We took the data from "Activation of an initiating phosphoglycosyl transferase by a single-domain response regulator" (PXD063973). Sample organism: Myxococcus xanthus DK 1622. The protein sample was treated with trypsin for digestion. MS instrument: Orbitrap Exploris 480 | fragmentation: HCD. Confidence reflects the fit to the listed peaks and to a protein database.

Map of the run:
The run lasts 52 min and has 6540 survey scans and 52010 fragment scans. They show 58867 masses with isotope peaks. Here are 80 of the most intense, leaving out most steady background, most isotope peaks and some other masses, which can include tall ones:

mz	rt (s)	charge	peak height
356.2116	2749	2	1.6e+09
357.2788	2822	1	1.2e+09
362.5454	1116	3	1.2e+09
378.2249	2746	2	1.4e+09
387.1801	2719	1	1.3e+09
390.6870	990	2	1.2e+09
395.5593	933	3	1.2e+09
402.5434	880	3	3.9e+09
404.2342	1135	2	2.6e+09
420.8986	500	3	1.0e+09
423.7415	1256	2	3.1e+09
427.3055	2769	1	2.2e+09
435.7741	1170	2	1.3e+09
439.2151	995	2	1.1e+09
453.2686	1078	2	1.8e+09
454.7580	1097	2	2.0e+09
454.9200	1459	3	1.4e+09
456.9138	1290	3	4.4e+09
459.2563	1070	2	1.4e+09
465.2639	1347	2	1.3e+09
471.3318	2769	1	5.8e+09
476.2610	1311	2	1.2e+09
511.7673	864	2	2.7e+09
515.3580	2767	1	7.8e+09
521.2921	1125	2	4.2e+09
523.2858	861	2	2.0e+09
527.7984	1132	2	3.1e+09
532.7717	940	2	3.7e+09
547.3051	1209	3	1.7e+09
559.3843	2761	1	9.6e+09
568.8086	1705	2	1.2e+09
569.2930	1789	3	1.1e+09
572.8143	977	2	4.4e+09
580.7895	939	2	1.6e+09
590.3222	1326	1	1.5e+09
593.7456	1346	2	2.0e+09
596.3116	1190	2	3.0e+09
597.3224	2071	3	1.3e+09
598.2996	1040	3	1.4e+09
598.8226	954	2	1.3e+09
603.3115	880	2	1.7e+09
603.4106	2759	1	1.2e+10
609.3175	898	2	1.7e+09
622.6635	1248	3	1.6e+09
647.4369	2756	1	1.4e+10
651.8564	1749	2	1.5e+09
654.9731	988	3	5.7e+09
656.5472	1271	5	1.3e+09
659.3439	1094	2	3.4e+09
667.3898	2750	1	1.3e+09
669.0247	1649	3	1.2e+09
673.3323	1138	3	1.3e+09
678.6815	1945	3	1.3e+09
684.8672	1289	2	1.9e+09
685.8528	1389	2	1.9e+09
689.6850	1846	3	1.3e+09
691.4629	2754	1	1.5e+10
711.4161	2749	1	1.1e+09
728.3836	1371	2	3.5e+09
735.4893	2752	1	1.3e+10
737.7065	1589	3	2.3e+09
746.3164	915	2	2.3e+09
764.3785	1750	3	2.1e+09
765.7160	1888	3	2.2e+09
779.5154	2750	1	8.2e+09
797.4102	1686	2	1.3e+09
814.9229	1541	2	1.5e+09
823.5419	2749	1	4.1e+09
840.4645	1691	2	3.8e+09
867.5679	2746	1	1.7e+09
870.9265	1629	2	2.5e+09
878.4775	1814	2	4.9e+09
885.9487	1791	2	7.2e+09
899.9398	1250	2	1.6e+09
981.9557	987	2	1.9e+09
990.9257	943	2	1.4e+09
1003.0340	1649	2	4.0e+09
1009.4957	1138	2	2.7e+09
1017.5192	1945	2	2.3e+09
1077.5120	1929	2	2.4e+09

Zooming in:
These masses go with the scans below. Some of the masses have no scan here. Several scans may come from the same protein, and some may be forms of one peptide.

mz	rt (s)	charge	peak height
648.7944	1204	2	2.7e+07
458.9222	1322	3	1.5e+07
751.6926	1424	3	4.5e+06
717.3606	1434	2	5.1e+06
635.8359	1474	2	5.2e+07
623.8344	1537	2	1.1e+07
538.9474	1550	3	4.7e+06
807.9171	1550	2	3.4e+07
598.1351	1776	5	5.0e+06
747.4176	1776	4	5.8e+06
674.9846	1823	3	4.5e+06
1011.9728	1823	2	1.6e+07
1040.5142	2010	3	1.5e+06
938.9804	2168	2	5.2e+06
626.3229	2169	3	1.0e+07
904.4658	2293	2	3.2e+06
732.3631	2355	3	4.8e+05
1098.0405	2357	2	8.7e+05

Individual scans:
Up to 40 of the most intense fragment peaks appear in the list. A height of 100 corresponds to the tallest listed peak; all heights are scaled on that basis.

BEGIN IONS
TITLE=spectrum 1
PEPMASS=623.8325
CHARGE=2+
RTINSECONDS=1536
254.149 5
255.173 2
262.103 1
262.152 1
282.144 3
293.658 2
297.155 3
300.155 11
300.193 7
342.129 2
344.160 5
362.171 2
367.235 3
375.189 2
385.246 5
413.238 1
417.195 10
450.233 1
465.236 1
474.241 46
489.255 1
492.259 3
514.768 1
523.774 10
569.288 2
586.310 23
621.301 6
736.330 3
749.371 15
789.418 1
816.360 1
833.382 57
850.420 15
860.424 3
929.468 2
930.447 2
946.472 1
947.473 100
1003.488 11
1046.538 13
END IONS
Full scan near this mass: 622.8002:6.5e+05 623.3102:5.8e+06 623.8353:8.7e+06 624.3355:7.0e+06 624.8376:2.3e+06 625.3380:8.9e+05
Possible identities:
#1 TVVPTYPWQR: almost certain
Protein: Polyketide synthase type I (MXAN_4300, Q1D4E8)
Annotated peaks: 947.473 is y7, 474.241 is y7^2, 586.310 is y4, 749.371 is y5, 850.420 is y6, 1046.538 is y8, 523.774 is y8^2, 300.193 is b3, 344.160 is int PTY-18, 930.447 is y7-17, 569.288 is y4-17, 375.189 is y5^2, 362.171 is int PTY, 929.468 is y7-18, 514.768 is y8-18^2, 465.236 is y7-18^2, 489.255 is y3

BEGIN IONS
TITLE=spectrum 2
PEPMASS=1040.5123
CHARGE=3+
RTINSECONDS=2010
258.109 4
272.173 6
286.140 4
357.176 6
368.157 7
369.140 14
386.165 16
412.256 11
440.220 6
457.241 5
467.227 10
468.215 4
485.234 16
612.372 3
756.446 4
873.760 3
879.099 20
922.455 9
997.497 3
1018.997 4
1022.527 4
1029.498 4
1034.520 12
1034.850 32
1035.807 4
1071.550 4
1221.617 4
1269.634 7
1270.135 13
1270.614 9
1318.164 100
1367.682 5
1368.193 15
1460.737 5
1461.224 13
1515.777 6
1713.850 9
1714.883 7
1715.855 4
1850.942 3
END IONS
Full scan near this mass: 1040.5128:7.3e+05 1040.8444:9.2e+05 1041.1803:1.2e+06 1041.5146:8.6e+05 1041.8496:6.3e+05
Possible identities:
#1 QAGEVPPSINFEHPTPEFAWEGSGLAVPR: highly likely
Protein: Polyketide synthase type I (MXAN_4300, Q1D4E8)
Annotated peaks: 1318.164 is y24^2, 1034.850 is prec-17^3, 386.165 is b4, 485.234 is b5, 1368.193 is y25^2 iso1, 369.140 is b4-17, 1034.520 is prec-18^3, 467.227 is b5-18, 1713.850 is y16, 1269.634 is b12, 368.157 is b4-18, 357.176 is int AGEV, 1515.777 is y14, 272.173 is y2, 457.241 is a5, 1367.682 is y25^2, 1460.737 is y27^2, 258.109 is int AGE, 756.446 is y8, 286.140 is int GEV, 1071.550 is y10, 468.215 is b5-17, 612.372 is y6, 1850.942 is y17

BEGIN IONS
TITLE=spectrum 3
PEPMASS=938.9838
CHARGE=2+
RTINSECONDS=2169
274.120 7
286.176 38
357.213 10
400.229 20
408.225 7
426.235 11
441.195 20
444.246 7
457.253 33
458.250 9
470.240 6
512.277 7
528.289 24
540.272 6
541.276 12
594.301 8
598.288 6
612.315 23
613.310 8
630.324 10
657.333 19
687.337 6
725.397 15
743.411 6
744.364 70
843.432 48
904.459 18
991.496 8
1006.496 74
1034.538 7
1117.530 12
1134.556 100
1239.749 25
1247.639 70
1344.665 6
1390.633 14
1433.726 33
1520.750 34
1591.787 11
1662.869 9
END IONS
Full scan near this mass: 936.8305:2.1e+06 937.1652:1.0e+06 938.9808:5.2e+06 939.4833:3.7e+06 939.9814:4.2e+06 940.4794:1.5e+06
Possible identities:
#1 TLAASWLQYVSEAGPGAR: almost certain
Protein: Polyketide synthase type I (MXAN_4300, Q1D4E8)
Annotated peaks: 1134.556 is y11, 1006.496 is y10, 1247.639 is y12, 744.364 is y8, 843.432 is y9, 286.176 is b3, 1520.750 is y14, 457.253 is y5, 1433.726 is y13, 528.289 is y6, 612.315 is b6-18, 400.229 is y4, 657.333 is y7, 725.397 is b7-18, 1117.530 is y11-17, 1591.787 is y15, 426.235 is b5-18, 357.213 is b4, 630.324 is b6, 444.246 is b5, 274.120 is int SW, 1034.538 is b9, 743.411 is b7

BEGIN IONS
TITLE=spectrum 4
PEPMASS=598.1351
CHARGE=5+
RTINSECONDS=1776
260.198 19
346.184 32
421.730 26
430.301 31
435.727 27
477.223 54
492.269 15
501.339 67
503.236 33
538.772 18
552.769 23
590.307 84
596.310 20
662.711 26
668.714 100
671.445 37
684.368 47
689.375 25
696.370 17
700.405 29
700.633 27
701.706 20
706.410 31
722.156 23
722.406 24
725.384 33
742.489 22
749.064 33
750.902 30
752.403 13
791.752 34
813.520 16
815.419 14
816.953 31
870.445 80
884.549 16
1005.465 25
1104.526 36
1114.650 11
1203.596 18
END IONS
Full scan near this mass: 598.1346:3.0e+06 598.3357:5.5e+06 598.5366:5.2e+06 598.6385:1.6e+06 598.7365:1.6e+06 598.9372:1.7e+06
Possible identities:
#1 TSERPLWIGSVKPNIGHTEAAAGIAGLIK: highly likely
Protein: Polyketide synthase type I (MXAN_4300, Q1D4E8)
Annotated peaks: 668.714 is y21^3, 870.445 is b7, 501.339 is y5, 684.368 is b6, 671.445 is y7, 791.752 is b23^3, 749.064 is b21^3, 725.384 is b20^3, 816.953 is y17^2, 430.301 is y4, 706.410 is y22^3, 435.727 is b7^2, 742.489 is y8, 701.706 is b19^3, 260.198 is y2, 884.549 is y10, 813.520 is y9, 492.269 is b8^2, 1114.650 is y12
Apparently also in the isolation window: YEDNRVLDVVLMGNR, charge 3, m/z 598.31; its peaks: 346.184 is y3, 477.223 is y4, 590.307 is y5, 689.375 is y6, 1005.465 is b8, 1104.526 is b9, 1203.596 is b10

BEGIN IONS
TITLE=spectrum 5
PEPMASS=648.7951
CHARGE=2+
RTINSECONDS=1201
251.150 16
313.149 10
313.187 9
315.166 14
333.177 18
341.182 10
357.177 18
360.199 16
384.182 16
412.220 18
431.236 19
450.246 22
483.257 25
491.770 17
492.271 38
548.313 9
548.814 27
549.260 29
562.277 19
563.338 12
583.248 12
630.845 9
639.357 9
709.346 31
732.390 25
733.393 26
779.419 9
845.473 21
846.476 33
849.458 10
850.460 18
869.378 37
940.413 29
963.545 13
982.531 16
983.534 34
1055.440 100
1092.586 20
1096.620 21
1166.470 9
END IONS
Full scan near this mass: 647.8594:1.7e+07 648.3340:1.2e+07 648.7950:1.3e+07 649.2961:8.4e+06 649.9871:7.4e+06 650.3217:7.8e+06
Possible identities:
#1 LQDAC[Carbamidomethyl]FMAGAGR: almost certain
Protein: Polyketide synthase type I (MXAN_4300, Q1D4E8)
Annotated peaks: 1055.440 is y10, 869.378 is y8, 709.346 is y7, 940.413 is y9, 562.277 is y6, 431.236 is y5, 357.177 is b3, 360.199 is y4, 583.248 is y11-18^2, 1166.470 is y11-17

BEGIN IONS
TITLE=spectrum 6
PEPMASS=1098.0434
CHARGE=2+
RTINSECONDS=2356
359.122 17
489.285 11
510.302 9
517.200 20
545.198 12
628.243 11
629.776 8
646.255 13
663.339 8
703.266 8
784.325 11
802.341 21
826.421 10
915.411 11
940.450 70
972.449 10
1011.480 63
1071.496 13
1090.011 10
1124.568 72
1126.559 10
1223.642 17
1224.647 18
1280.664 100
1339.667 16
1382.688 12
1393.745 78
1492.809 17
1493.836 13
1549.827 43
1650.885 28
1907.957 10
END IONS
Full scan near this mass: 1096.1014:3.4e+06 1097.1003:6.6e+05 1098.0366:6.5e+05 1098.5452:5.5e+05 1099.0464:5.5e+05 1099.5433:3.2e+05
Possible identities:
#1 GDDAWTGVLGVIAGGYSSGGSIR: almost certain
Protein: Polyketide synthase type I (MXAN_4300, Q1D4E8)
Annotated peaks: 1280.664 is y14, 1393.745 is y15, 1124.568 is y12, 940.450 is y10, 1011.480 is y11, 1549.827 is y17, 1650.885 is y18, 802.341 is b8, 1224.647 is y13 iso1, 359.122 is b4, 1492.809 is y16, 1223.642 is y13, 1071.496 is b11, 646.255 is b6, 545.198 is b5, 915.411 is b9, 489.285 is y5, 784.325 is b8-18, 628.243 is b6-18, 972.449 is b10, 826.421 is y8, 663.339 is y7, 703.266 is b7

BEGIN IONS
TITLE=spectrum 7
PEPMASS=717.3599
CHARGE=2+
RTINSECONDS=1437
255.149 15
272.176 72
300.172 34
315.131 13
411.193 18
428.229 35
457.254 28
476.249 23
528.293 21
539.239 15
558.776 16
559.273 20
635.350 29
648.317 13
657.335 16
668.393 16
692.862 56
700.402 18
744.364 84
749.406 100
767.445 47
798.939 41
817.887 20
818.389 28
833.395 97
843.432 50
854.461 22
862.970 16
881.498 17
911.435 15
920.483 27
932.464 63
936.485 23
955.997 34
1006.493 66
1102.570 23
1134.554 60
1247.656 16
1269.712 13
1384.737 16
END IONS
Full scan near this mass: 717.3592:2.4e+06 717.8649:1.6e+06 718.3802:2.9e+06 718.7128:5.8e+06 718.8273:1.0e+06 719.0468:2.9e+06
Relative to scan 3, the neutral mass is about 443.25 Da lighter. Recurring here: that scan's y5, y6, y7, y8, y9, y10, y11 and y12. Moved by the same mass: scan 3's b7 to 300.172 (b2 here).
Possible identities:
#1 WLQYVSEAGPGAR: almost certain
Protein: Polyketide synthase type I (MXAN_4300, Q1D4E8)
Annotated peaks: 744.364 is y8, 272.176 is a2, 1006.493 is y10, 1134.554 is y11, 843.432 is y9, 428.229 is b3, 300.172 is b2, 457.254 is y5, 528.293 is y6, 559.273 is y11-17^2, 558.776 is y11-18^2, 657.335 is y7, 1247.656 is y12

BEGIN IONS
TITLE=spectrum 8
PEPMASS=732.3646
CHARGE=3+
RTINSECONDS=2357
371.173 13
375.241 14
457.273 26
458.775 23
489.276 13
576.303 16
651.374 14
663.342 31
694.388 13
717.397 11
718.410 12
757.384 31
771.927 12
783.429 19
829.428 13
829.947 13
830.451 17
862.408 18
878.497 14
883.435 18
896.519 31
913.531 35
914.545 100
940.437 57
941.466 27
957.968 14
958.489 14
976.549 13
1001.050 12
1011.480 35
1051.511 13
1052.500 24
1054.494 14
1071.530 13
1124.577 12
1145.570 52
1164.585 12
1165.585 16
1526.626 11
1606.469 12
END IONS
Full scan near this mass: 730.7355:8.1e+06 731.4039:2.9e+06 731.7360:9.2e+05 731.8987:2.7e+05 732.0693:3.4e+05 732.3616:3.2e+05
The same neutral mass as scan 6, in a different charge state and at about the same time. Shared peaks include that scan's y5, y7, y10, y11 and y12.
Possible identities:
#1 GDDAWTGVLGVIAGGYSSGGSIR: highly likely
Protein: Polyketide synthase type I (MXAN_4300, Q1D4E8)
Annotated peaks: 940.437 is y10, 1011.480 is y11, 663.342 is y7, 883.435 is y9, 576.303 is y6, 375.241 is y3, 489.276 is y5, 1071.530 is b11, 1124.577 is y12

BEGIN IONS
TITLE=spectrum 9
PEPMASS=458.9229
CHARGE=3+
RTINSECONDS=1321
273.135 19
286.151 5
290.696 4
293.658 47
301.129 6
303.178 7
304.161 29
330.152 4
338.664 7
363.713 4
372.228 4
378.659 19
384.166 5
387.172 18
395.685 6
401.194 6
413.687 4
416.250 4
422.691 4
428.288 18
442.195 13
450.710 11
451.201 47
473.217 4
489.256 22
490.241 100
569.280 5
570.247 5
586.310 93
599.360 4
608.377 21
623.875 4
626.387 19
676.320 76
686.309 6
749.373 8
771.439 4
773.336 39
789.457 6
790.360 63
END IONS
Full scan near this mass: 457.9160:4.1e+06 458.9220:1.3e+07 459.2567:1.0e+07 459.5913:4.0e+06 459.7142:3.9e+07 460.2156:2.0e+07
Against scan 1, the neutral mass is about 128.10 Da heavier. Shared peaks include scan 1's y3, y4 and y5. Moved by the same mass: that scan's b3 to 428.288 (b4 here).
Possible identities:
#1 KTVVPTYPWQR: almost certain
Protein: Polyketide synthase type I (MXAN_4300, Q1D4E8)
Annotated peaks: 586.310 is y4, 293.658 is y4^2, 489.256 is y3, 608.377 is b6-18, 626.387 is b6, 428.288 is b4, 749.373 is y5, 303.178 is y2, 789.457 is b7, 569.280 is y4-17, 286.151 is y2-17, 771.439 is b7-18

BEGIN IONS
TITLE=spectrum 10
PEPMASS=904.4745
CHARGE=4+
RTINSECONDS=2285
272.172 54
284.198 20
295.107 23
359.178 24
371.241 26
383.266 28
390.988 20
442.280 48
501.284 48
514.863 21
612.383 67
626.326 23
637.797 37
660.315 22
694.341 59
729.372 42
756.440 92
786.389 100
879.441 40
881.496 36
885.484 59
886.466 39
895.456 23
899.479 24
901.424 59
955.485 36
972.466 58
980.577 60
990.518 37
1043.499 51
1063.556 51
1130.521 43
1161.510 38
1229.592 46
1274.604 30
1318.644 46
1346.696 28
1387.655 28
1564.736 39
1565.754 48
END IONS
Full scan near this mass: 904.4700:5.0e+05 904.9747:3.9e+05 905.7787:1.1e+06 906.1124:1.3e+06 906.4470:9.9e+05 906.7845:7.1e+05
Relative to scan 2, this peptide measures about 495.35 Da heavier. Recurring here: that scan's y2, y6 and y8. Shifted by that mass: scan 2's b5 to 980.577 (b10 here).
Possible identities:
#1 AVLVLQAGEVPPSINFEHPTPEFAWEGSGLAVPR: highly likely
Protein: Polyketide synthase type I (MXAN_4300, Q1D4E8)
Annotated peaks: 756.440 is y8, 612.383 is y6, 980.577 is b10, 885.484 is y9, 272.172 is y2, 442.280 is y4, 383.266 is b4, 371.241 is y3, 284.198 is b3

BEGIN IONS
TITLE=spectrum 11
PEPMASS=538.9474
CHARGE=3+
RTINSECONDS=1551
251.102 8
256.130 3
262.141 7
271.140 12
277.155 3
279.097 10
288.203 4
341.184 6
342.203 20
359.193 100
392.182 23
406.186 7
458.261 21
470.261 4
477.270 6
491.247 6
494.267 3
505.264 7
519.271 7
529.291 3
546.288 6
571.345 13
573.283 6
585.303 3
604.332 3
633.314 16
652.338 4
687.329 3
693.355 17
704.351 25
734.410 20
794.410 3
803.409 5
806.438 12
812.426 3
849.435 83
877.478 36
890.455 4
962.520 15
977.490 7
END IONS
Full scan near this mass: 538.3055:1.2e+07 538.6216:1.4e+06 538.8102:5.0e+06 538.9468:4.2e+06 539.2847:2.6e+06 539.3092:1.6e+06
Possible identities:
#1 AAVIDPASSVANLC[Carbamidomethyl]AR: almost certain
Protein: Polyketide synthase type I (MXAN_4300, Q1D4E8)
Annotated peaks: 704.351 is y6, 633.314 is y5, 406.186 is y3, 977.490 is y9, 519.271 is y4, 573.283 is y11^2, 803.409 is y7, 470.261 is b5, 890.455 is y8, 687.329 is y6-17, 812.426 is b9, 794.410 is b9-18
Apparently also in the isolation window: LLDYIVPDK, charge 2, m/z 538.31; its peaks: 262.141 is y2, 342.203 is b3, 359.193 is y3, 458.261 is y4, 505.264 is b4, 571.345 is y5, 734.410 is y6, 849.435 is y7, 962.520 is y8

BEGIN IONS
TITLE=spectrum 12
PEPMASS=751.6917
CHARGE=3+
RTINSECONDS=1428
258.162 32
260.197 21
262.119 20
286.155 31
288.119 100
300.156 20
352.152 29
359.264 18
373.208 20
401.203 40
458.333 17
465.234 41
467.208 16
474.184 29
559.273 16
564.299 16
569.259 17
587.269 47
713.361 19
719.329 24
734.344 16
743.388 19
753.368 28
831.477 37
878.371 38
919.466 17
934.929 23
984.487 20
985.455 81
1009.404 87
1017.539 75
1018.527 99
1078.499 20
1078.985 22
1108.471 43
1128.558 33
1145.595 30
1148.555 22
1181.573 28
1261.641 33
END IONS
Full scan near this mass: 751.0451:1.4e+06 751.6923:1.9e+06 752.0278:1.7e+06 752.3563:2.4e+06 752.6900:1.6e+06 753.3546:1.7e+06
Possible identities:
#1 TFDRDADGMVQGEGC[Carbamidomethyl]GVVVLK: highly likely
Protein: Polyketide synthase type I (MXAN_4300, Q1D4E8)
Annotated peaks: 1009.404 is b9, 1017.539 is y10, 1108.471 is b10, 878.371 is b8, 831.477 is y8, 1128.558 is y11-17, 1145.595 is y11, 260.197 is y2, 359.264 is y3, 458.333 is y4, 564.299 is y11-18^2

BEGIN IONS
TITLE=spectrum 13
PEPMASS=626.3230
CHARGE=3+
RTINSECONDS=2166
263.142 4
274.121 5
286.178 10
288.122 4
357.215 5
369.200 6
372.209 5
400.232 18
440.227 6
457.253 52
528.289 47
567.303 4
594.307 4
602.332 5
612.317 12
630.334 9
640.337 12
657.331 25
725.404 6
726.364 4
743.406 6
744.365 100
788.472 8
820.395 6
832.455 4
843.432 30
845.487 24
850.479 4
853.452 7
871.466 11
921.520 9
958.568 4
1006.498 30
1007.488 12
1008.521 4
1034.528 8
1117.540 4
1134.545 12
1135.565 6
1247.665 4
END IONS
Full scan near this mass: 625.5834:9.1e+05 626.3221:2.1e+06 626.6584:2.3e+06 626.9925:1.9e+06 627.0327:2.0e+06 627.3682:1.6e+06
Same neutral mass as scan 3, at another charge and at about the same time. The peaks in common include that scan's y4, y5, y6, y7, y8, y9, y10 and y11.
Possible identities:
#1 TLAASWLQYVSEAGPGAR: almost certain
Protein: Polyketide synthase type I (MXAN_4300, Q1D4E8)
Annotated peaks: 744.365 is y8, 457.253 is y5, 528.289 is y6, 1006.498 is y10, 843.432 is y9, 657.331 is y7, 400.232 is y4, 612.317 is b6-18, 1134.545 is y11, 871.466 is b8, 286.178 is b3, 630.334 is b6, 1034.528 is b9, 853.452 is b8-18, 440.227 is y5-17, 743.406 is b7, 725.404 is b7-18, 602.332 is a6, 357.215 is b4, 274.121 is int SW, 726.364 is y8-18, 263.142 is int YV, 1117.540 is y11-17
Apparently also in the isolation window: AQAQQIPLAIGGAGVLFPK, charge 3, m/z 627.03; its peaks: 640.337 is b6, 788.472 is y8, 845.487 is y9, 850.479 is b8, 921.520 is b9, 958.568 is y10

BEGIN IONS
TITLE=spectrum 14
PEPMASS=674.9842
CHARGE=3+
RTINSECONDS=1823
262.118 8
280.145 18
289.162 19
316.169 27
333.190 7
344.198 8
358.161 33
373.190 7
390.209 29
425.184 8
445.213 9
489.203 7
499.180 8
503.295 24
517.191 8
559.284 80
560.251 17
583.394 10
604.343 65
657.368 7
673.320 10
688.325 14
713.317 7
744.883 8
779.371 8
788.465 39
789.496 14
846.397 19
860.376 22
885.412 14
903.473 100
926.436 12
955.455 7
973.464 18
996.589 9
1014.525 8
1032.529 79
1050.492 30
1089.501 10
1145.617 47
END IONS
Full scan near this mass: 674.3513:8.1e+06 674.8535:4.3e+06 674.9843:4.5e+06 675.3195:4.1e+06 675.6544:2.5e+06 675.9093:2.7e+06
Possible identities:
#1 GSGEGEPVFLFGGTEPEASR: highly likely
Protein: Polyketide synthase type I (MXAN_4300, Q1D4E8)
Annotated peaks: 559.284 is y5, 1050.492 is y10, 860.376 is b9, 846.397 is y8, 280.145 is y5^2, 973.464 is b10, 885.412 is y9-18, 688.325 is y6, 445.213 is y4-17, 262.118 is int FGG, 344.198 is int PVF, 499.180 is b6-18, 744.883 is y14-18^2, 517.191 is b6, 713.317 is b8, 955.455 is b10-18, 333.190 is y3
Apparently also in the isolation window: AMLEDIATLTGGR, charge 2, m/z 674.35; its peaks: 289.162 is y3, 316.169 is b3, 390.209 is y4, 503.295 is y5, 604.343 is y6, 673.320 is b6, 788.465 is y8, 1032.529 is y10, 1145.617 is y11

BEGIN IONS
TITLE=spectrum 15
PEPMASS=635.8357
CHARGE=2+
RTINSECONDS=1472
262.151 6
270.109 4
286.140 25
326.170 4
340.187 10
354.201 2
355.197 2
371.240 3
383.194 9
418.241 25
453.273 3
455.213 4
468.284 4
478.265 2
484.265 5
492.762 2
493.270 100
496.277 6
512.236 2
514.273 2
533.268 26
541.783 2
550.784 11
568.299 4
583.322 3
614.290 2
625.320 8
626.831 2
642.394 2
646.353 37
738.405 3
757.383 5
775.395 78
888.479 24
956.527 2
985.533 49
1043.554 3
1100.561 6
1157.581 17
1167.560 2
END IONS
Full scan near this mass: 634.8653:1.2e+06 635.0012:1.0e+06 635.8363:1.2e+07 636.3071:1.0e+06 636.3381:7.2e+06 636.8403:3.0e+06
Possible identities:
#1 LGDPIELDGVSR: almost certain
Protein: Polyketide synthase type I (MXAN_4300, Q1D4E8)
Annotated peaks: 493.270 is y9^2, 775.395 is y7, 985.533 is y9, 646.353 is y6, 533.268 is y5, 418.241 is y4, 286.140 is b3, 888.479 is y8, 1157.581 is y11, 550.784 is y10^2, 340.187 is int PIE, 383.194 is b4, 625.320 is b6, 262.151 is y2, 496.277 is b5, 1100.561 is y10, 757.383 is y7-18, 484.265 is y9-18^2, 326.170 is int DPI, 468.284 is a5, 455.213 is int DPIE, 270.109 is int GDP, 568.299 is int PIELD, 453.273 is int PIEL, 738.405 is b7, 355.197 is a4, 626.831 is prec-18^2, 478.265 is b5-18, 541.783 is y10-18^2

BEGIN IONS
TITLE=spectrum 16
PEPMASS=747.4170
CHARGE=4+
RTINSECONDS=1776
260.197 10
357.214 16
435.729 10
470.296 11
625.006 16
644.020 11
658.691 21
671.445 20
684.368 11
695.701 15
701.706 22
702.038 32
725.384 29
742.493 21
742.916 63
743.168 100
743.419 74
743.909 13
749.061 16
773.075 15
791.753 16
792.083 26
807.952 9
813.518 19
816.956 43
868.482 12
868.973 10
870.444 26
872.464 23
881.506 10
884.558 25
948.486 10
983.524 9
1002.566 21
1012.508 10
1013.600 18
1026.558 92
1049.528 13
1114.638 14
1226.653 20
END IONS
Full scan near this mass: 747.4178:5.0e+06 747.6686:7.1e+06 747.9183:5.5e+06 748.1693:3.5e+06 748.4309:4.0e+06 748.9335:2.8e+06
The same neutral mass as scan 4, in a different charge state and at about the same time. Shared peaks include scan 4's b21^3, b23^3, y2, y7, y9, y10, y12 and y17^2.
Possible identities:
#1 TSERPLWIGSVKPNIGHTEAAAGIAGLIK: almost certain
Protein: Polyketide synthase type I (MXAN_4300, Q1D4E8)
Annotated peaks: 743.168 is prec-17^4, 743.419 is prec-17^4 iso1, 742.916 is prec-18^4, 816.956 is y17^2, 702.038 is b19^3 iso1, 725.384 is b20^3, 792.083 is b23^3 iso1, 870.444 is b7, 884.558 is y10, 701.706 is b19^3, 1002.566 is y21^2, 658.691 is b18^3, 671.445 is y7, 1226.653 is b11, 813.518 is y9, 1013.600 is y11, 625.006 is b17^3, 749.061 is b21^3, 357.214 is int IGSV, 791.753 is b23^3, 1114.638 is y12, 868.482 is b16^2, 684.368 is b6, 435.729 is b7^2, 260.197 is y2, 983.524 is b8, 807.952 is y17-18^2

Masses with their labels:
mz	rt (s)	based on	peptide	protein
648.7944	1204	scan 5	LQDAC[Carbamidomethyl]FMAGAGR	Polyketide synthase type I (Q1D4E8)
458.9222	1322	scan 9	KTVVPTYPWQR	Polyketide synthase type I (Q1D4E8)
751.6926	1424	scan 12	TFDRDADGMVQGEGC[Carbamidomethyl]GVVVLK	Polyketide synthase type I (Q1D4E8)
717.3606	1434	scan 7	WLQYVSEAGPGAR	Polyketide synthase type I (Q1D4E8)
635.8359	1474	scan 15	LGDPIELDGVSR	Polyketide synthase type I (Q1D4E8)
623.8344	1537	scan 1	TVVPTYPWQR	Polyketide synthase type I (Q1D4E8)
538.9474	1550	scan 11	AAVIDPASSVANLC[Carbamidomethyl]AR	Polyketide synthase type I (Q1D4E8)
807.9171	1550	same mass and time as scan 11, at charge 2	AAVIDPASSVANLC[Carbamidomethyl]AR	Polyketide synthase type I (Q1D4E8)
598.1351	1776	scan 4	TSERPLWIGSVKPNIGHTEAAAGIAGLIK	Polyketide synthase type I (Q1D4E8)
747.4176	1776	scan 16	TSERPLWIGSVKPNIGHTEAAAGIAGLIK	Polyketide synthase type I (Q1D4E8)
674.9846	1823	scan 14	GSGEGEPVFLFGGTEPEASR	Polyketide synthase type I (Q1D4E8)
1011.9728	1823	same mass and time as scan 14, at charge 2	GSGEGEPVFLFGGTEPEASR	Polyketide synthase type I (Q1D4E8)
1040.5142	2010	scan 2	QAGEVPPSINFEHPTPEFAWEGSGLAVPR	Polyketide synthase type I (Q1D4E8)
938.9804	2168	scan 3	TLAASWLQYVSEAGPGAR	Polyketide synthase type I (Q1D4E8)
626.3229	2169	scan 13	TLAASWLQYVSEAGPGAR	Polyketide synthase type I (Q1D4E8)
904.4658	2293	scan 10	AVLVLQAGEVPPSINFEHPTPEFAWEGSGLAVPR	Polyketide synthase type I (Q1D4E8)
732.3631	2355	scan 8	GDDAWTGVLGVIAGGYSSGGSIR	Polyketide synthase type I (Q1D4E8)
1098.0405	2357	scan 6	GDDAWTGVLGVIAGGYSSGGSIR	Polyketide synthase type I (Q1D4E8)

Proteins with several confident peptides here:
- Scans 1, 2, 3, 4, 5, 6, 7, 8, 9, 10, 11, 12, 13, 14, 15 and 16: 13 peptides of Polyketide synthase type I (MXAN_4300, Q1D4E8). These scans cover residues 262-282, 350-361, 368-430, 490-519, 555-574, 712-727, 765-787 and 797-807 of its 1422 residues.